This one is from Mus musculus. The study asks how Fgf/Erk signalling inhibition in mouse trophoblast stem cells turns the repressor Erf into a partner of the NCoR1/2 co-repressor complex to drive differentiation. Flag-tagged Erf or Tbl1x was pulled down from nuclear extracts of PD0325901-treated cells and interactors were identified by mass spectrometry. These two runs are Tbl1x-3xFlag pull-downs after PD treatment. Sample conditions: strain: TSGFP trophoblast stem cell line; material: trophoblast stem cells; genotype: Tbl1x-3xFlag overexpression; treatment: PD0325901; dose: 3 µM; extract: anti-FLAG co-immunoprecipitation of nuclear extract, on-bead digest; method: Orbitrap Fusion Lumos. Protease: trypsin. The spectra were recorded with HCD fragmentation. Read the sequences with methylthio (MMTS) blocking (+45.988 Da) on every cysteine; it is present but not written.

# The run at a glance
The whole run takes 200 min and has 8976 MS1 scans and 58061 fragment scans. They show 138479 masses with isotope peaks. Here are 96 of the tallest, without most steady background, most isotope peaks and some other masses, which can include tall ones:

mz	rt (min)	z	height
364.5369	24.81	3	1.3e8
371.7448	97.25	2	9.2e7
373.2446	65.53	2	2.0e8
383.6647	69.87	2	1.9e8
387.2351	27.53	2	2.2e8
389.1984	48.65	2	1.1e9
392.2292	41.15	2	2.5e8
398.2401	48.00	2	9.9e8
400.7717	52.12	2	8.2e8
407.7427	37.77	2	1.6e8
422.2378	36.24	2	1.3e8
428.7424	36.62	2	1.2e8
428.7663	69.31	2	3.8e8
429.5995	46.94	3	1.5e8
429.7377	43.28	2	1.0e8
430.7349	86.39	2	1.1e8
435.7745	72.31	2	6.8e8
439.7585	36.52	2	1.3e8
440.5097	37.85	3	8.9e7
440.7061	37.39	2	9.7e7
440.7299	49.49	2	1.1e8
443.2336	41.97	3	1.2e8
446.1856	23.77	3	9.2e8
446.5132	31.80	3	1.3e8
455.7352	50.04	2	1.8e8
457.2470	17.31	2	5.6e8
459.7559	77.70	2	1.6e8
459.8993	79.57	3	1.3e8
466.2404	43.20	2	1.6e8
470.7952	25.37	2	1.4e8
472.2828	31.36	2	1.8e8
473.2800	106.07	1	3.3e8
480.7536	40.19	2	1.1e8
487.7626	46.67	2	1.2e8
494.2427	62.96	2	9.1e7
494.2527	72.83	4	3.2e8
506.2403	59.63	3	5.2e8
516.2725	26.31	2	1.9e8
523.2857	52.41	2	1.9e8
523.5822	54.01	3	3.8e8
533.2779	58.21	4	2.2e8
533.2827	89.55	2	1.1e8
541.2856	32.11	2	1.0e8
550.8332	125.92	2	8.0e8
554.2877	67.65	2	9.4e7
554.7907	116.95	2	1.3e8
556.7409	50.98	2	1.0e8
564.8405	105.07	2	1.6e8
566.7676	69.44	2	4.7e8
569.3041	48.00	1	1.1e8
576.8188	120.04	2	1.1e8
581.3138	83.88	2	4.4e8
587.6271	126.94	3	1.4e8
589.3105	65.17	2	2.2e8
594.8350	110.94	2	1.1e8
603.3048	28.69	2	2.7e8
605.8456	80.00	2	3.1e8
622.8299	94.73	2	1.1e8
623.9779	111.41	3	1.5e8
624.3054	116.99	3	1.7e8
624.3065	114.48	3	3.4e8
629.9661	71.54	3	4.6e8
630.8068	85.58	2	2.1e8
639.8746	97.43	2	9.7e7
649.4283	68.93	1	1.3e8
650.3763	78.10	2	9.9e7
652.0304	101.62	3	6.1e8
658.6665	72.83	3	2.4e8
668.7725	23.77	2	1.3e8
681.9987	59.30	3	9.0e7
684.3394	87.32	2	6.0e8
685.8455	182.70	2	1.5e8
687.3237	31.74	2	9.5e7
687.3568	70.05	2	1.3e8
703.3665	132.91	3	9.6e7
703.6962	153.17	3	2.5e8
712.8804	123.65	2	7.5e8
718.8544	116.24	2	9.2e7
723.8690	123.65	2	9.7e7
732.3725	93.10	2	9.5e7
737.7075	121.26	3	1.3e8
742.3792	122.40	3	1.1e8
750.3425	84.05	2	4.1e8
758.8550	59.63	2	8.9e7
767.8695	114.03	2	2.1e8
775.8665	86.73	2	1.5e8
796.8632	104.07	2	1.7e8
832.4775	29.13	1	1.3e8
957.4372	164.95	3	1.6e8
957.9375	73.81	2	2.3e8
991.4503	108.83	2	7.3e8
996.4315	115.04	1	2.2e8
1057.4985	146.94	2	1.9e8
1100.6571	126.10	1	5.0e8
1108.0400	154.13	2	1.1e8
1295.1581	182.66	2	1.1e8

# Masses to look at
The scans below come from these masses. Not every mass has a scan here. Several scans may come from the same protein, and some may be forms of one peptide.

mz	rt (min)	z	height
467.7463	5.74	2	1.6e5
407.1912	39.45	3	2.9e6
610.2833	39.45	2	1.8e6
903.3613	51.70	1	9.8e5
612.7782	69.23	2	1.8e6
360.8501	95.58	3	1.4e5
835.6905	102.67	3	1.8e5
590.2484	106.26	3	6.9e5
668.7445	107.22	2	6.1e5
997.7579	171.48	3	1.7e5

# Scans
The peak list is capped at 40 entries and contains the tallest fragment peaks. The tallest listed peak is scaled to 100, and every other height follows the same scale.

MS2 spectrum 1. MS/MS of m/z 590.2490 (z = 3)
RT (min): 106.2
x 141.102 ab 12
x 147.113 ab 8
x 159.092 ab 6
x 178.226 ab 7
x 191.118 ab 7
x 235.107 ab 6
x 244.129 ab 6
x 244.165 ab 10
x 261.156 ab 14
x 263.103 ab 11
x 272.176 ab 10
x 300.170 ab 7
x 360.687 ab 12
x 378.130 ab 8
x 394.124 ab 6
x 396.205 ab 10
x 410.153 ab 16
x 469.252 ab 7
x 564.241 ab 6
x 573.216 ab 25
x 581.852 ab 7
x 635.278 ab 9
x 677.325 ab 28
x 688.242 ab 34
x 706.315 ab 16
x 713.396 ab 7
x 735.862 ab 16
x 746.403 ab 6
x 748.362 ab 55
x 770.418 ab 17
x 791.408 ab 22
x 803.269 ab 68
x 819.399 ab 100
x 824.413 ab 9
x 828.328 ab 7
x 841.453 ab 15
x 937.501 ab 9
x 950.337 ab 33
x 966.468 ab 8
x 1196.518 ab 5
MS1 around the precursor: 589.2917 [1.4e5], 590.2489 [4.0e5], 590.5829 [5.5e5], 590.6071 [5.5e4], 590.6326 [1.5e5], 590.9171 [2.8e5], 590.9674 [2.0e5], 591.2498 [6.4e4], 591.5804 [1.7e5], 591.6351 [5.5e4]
Peak identities:
* 147.113 = y1
* 261.156 = y2
* 410.153 = y3
* 573.216 = y4
* 688.242 = y5
* 803.269 = y6
* 950.337 = y7
* 828.328 = y13^2
* 677.325 = b5
* 748.362 = b6
* 819.399 = b7
* 966.468 = b8
* 1196.518 = b10
* 244.129 = y2-17
* 791.408 = a7
* 235.107 = int FD-28
* 263.103 = int FD
* 378.130 = int FDD
* 394.124 = int DDY
* 564.241 = int YRED
Suggested sequence: LYREDAAFDDYCNK
Confidence in the match: confident
Source protein: Ankyrin repeat domain-containing protein 11 (Ankrd11, E9Q4F7)

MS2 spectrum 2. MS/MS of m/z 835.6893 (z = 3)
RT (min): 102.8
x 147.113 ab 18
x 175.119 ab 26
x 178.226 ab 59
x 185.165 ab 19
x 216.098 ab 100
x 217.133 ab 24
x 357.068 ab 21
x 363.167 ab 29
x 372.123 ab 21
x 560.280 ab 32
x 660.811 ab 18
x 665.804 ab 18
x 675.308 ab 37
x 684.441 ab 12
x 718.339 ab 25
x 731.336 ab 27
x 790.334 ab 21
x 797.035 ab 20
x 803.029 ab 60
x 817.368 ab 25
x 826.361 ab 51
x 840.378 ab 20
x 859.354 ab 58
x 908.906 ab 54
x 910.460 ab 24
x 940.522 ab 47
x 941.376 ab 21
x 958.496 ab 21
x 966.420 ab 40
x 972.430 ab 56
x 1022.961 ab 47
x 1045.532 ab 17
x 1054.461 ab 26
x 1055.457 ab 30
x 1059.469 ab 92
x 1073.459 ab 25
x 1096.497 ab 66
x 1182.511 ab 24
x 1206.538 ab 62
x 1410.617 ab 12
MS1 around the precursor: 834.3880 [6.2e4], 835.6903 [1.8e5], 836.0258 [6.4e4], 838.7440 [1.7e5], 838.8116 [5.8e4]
Peak identities:
* 175.119 = y1
* 560.280 = y4
* 675.308 = y5
* 790.334 = y6
* 216.098 = b2
* 363.167 = b3
* 1073.459 = b9
* 859.354 = y7-98
* 972.430 = y8-98
* 1059.469 = y9-98
* 1206.538 = y10-98
* 840.378 = y14-98^2
* 908.906 = y15-98^2
* 966.420 = y16-98^2
* 1022.961 = y17-98^2
* 1096.497 = y18-98^2
* 1055.457 = b9-18
* 665.804 = b11-18^2
* 803.029 = parent-98^3
Suggested sequence: SQFLDHEDTKFSLS(ph)DDQQER
Confidence in the match: confident
Source protein: Ankyrin repeat domain-containing protein 11 (Ankrd11, E9Q4F7)

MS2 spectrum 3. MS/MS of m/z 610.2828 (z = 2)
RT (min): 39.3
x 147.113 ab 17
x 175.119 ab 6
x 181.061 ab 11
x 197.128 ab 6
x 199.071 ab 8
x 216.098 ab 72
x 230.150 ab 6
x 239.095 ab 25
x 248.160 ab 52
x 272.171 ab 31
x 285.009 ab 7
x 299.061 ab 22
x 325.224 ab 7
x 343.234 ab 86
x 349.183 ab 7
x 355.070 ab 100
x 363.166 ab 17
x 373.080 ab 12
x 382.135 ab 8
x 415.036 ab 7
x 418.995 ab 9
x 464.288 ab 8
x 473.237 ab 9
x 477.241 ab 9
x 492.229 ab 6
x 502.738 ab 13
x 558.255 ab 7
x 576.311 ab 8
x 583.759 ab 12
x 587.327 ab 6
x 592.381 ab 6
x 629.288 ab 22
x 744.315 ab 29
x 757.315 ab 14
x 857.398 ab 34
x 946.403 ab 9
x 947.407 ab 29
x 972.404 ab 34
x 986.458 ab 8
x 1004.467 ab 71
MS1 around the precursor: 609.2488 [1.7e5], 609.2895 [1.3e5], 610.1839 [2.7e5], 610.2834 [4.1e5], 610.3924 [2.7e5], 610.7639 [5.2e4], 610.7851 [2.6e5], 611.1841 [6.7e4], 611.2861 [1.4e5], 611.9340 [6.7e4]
Peak identities:
* 147.113 = y1
* 248.160 = y2
* 492.229 = y4
* 629.288 = y5
* 744.315 = y6
* 857.398 = y7
* 1004.467 = y8
* 502.738 = y8^2
* 216.098 = b2
* 363.166 = b3
* 972.404 = b8
* 230.150 = y2-18
* 986.458 = y8-18
* 558.255 = y9-17^2
* 199.071 = b2-17
* 382.135 = int DHE
Suggested sequence: SQFLDHEDTK
Confidence in the match: confident
Source protein: Ankyrin repeat domain-containing protein 11 (Ankrd11, E9Q4F7)

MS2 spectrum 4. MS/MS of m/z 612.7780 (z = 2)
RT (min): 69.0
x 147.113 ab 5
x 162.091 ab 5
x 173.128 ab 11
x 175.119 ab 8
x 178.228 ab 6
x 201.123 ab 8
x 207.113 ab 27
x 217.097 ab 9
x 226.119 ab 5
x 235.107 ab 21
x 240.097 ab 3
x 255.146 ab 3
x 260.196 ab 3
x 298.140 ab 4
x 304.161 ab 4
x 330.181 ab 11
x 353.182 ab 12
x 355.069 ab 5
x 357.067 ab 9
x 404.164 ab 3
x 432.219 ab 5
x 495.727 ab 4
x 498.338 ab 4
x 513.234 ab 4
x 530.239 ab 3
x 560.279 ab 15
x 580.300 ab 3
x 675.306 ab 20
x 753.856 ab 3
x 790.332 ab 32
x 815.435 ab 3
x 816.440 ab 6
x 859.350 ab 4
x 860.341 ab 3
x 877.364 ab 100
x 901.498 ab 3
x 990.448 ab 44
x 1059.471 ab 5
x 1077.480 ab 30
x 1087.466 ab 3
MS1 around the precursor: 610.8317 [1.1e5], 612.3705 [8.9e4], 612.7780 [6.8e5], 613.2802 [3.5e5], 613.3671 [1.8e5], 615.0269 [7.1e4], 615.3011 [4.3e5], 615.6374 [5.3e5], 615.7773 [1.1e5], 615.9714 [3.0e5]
Relative to scan 2, the neutral mass is about 1280.50 Da lighter. The peaks in common include that scan's y1, y4, y5 and y6.
Peak identities:
* 175.119 = y1
* 304.161 = y2
* 432.219 = y3
* 560.279 = y4
* 675.306 = y5
* 790.332 = y6
* 877.364 = y7
* 990.448 = y8
* 495.727 = y8^2
* 1077.480 = y9
* 235.107 = b2
* 859.350 = y7-18
* 860.341 = y7-17
* 1059.471 = y9-18
* 530.239 = y9-18^2
* 217.097 = b2-18
* 330.181 = b3-18
* 207.113 = a2
* 173.128 = int SL-28
* 201.123 = int SL
Suggested sequence: FSLSDDQQER
Confidence in the match: confident
Source protein: Ankyrin repeat domain-containing protein 11 (Ankrd11, E9Q4F7)

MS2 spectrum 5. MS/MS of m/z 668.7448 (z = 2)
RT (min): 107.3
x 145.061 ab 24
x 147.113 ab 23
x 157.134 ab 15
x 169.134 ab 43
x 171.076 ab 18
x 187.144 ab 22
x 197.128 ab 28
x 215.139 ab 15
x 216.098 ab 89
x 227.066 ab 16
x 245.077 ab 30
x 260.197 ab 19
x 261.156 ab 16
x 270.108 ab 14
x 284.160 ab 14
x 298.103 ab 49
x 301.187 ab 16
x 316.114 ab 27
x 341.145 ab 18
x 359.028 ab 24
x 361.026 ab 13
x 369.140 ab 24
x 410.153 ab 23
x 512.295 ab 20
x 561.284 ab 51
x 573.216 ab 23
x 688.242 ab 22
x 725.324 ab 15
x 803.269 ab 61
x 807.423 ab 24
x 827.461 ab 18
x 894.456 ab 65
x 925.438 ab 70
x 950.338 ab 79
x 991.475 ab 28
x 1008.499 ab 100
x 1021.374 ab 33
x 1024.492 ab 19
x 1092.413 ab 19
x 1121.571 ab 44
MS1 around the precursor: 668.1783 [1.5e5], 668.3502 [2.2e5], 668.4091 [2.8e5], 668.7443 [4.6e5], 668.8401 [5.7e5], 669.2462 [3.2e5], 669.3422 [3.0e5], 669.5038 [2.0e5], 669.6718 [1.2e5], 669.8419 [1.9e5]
Relative to scan 1, this peptide measures about 432.25 Da lighter. The peaks in common include that scan's y1, y2, y3, y4, y5, y6 and y7. Shifted by that mass: that scan's b5 to 245.077 (b2 here), b6 to 316.114 (b3 here).
Peak identities:
* 147.113 = y1
* 261.156 = y2
* 410.153 = y3
* 573.216 = y4
* 688.242 = y5
* 803.269 = y6
* 950.338 = y7
* 1021.374 = y8
* 1092.413 = y9
* 245.077 = b2
* 316.114 = b3
* 227.066 = b2-18
* 298.103 = b3-18
* 369.140 = b4-18
Suggested sequence: EDAAFDDYCNK
Confidence in the match: confident
Source protein: Ankyrin repeat domain-containing protein 11 (Ankrd11, E9Q4F7)

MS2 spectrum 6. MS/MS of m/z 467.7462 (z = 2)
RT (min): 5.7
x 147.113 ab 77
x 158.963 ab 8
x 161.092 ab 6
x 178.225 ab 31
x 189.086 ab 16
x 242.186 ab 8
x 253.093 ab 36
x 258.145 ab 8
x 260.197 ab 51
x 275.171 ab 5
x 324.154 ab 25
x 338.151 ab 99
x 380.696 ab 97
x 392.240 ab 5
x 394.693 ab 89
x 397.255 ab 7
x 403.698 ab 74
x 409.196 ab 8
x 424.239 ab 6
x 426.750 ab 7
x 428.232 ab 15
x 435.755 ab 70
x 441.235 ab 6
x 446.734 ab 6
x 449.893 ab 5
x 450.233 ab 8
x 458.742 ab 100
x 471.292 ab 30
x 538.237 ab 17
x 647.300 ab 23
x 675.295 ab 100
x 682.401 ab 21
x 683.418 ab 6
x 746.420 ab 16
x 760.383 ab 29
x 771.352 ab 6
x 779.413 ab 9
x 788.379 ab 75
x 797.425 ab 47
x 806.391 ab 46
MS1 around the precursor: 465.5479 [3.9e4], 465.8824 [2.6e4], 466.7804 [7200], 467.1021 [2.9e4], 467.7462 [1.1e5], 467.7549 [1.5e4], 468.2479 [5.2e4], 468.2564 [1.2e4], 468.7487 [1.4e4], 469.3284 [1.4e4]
Peak identities:
* 147.113 = y1
* 260.197 = y2
* 397.255 = y3
* 682.401 = y5
* 797.425 = y6
* 253.093 = b2
* 409.196 = b3
* 538.237 = b4
* 675.295 = b5
* 338.151 = b5^2
* 788.379 = b6
* 394.693 = b6^2
* 242.186 = y2-18
* 779.413 = y6-18
* 771.352 = b6-17
* 647.300 = a5
* 760.383 = a6
* 458.742 = parent-18^2
Suggested sequence: HDREHLK
Confidence in the match: confident
Source protein: Ankyrin repeat domain-containing protein 11 (Ankrd11, E9Q4F7)

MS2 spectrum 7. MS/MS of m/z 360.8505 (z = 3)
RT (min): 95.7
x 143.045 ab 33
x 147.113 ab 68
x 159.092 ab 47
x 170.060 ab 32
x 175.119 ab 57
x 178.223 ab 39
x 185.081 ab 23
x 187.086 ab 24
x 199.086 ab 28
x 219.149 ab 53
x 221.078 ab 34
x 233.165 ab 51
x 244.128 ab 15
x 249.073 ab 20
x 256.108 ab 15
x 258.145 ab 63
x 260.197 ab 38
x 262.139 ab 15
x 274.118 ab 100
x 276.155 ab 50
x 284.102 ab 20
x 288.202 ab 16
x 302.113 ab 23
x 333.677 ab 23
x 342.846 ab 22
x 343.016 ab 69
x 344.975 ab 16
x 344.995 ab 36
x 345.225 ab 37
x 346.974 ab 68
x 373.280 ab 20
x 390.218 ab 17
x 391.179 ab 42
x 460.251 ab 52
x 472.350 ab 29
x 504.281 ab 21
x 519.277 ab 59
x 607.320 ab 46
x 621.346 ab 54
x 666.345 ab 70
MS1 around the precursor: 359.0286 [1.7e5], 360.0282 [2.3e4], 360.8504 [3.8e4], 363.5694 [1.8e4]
Peak identities:
* 147.113 = y1
* 276.155 = y2
* 391.179 = y3
* 519.277 = y4
* 666.345 = y5
* 333.677 = y5^2
* 390.218 = y6^2
* 302.113 = b2
* 258.145 = y2-18
* 284.102 = b2-18
* 274.118 = a2
* 504.281 = int LFKD
* 159.092 = immonium W
Suggested sequence: DWLFKDEK
Confidence in the match: confident
Source protein: Ankyrin repeat domain-containing protein 11 (Ankrd11, E9Q4F7)

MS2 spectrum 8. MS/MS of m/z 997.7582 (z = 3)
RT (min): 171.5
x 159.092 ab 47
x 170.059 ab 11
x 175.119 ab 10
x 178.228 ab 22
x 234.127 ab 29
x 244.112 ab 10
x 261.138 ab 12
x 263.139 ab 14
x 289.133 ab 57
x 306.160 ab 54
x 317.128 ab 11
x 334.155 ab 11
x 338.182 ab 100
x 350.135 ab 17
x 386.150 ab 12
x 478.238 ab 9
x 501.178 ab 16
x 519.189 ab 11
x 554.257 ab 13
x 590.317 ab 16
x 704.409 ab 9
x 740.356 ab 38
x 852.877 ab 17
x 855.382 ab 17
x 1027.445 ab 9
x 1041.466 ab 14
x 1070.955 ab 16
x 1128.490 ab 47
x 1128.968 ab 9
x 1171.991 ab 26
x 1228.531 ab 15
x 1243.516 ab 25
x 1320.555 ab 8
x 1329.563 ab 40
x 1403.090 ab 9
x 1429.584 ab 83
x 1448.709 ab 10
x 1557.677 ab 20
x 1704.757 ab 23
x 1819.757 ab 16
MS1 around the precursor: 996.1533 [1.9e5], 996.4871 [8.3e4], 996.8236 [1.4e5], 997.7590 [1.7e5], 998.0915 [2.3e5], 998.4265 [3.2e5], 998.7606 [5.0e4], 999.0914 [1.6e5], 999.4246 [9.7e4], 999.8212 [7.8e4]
Peak identities:
* 175.119 = y1
* 338.182 = y2
* 554.257 = y4
* 740.356 = y6
* 855.382 = y7
* 1041.466 = y8
* 1128.490 = y9
* 1243.516 = y10
* 1429.584 = y12
* 1557.677 = y13
* 1704.757 = y14
* 852.877 = y14^2
* 1819.757 = y15
* 1027.445 = y17^2
* 1070.955 = y18^2
* 1171.991 = y20^2
* 1228.531 = y21^2
* 1329.563 = y23^2
* 1403.090 = y24^2
* 334.155 = b2
* 1320.555 = y23-18^2
* 306.160 = a2
* 350.135 = int FSD
* 159.092 = immonium W
Suggested sequence: WFSDLSDSSFDFKGEDSWDSVTDYR
Confidence in the match: confident
Source protein: Ankyrin repeat domain-containing protein 11 (Ankrd11, E9Q4F7)

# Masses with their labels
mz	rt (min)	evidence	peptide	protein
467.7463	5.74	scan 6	HDREHLK	Ankrd11
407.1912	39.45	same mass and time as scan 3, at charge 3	SQFLDHEDTK	Ankrd11
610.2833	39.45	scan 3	SQFLDHEDTK	Ankrd11
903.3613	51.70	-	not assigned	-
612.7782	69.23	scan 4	FSLSDDQQER	Ankrd11
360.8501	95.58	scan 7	DWLFKDEK	Ankrd11
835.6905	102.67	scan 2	SQFLDHEDTKFSLS(ph)DDQQER	Ankrd11
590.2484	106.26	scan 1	LYREDAAFDDYCNK	Ankrd11
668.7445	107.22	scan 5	EDAAFDDYCNK	Ankrd11
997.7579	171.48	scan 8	WFSDLSDSSFDFKGEDSWDSVTDYR	Ankrd11

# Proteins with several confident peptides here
- Scans 1, 2, 3, 4, 5, 6, 7 and 8: 8 peptides of Ankyrin repeat domain-containing protein 11 (Ankrd11, E9Q4F7). These scans cover residues 693-699, 713-720 and 811-869 of its 2643 residues.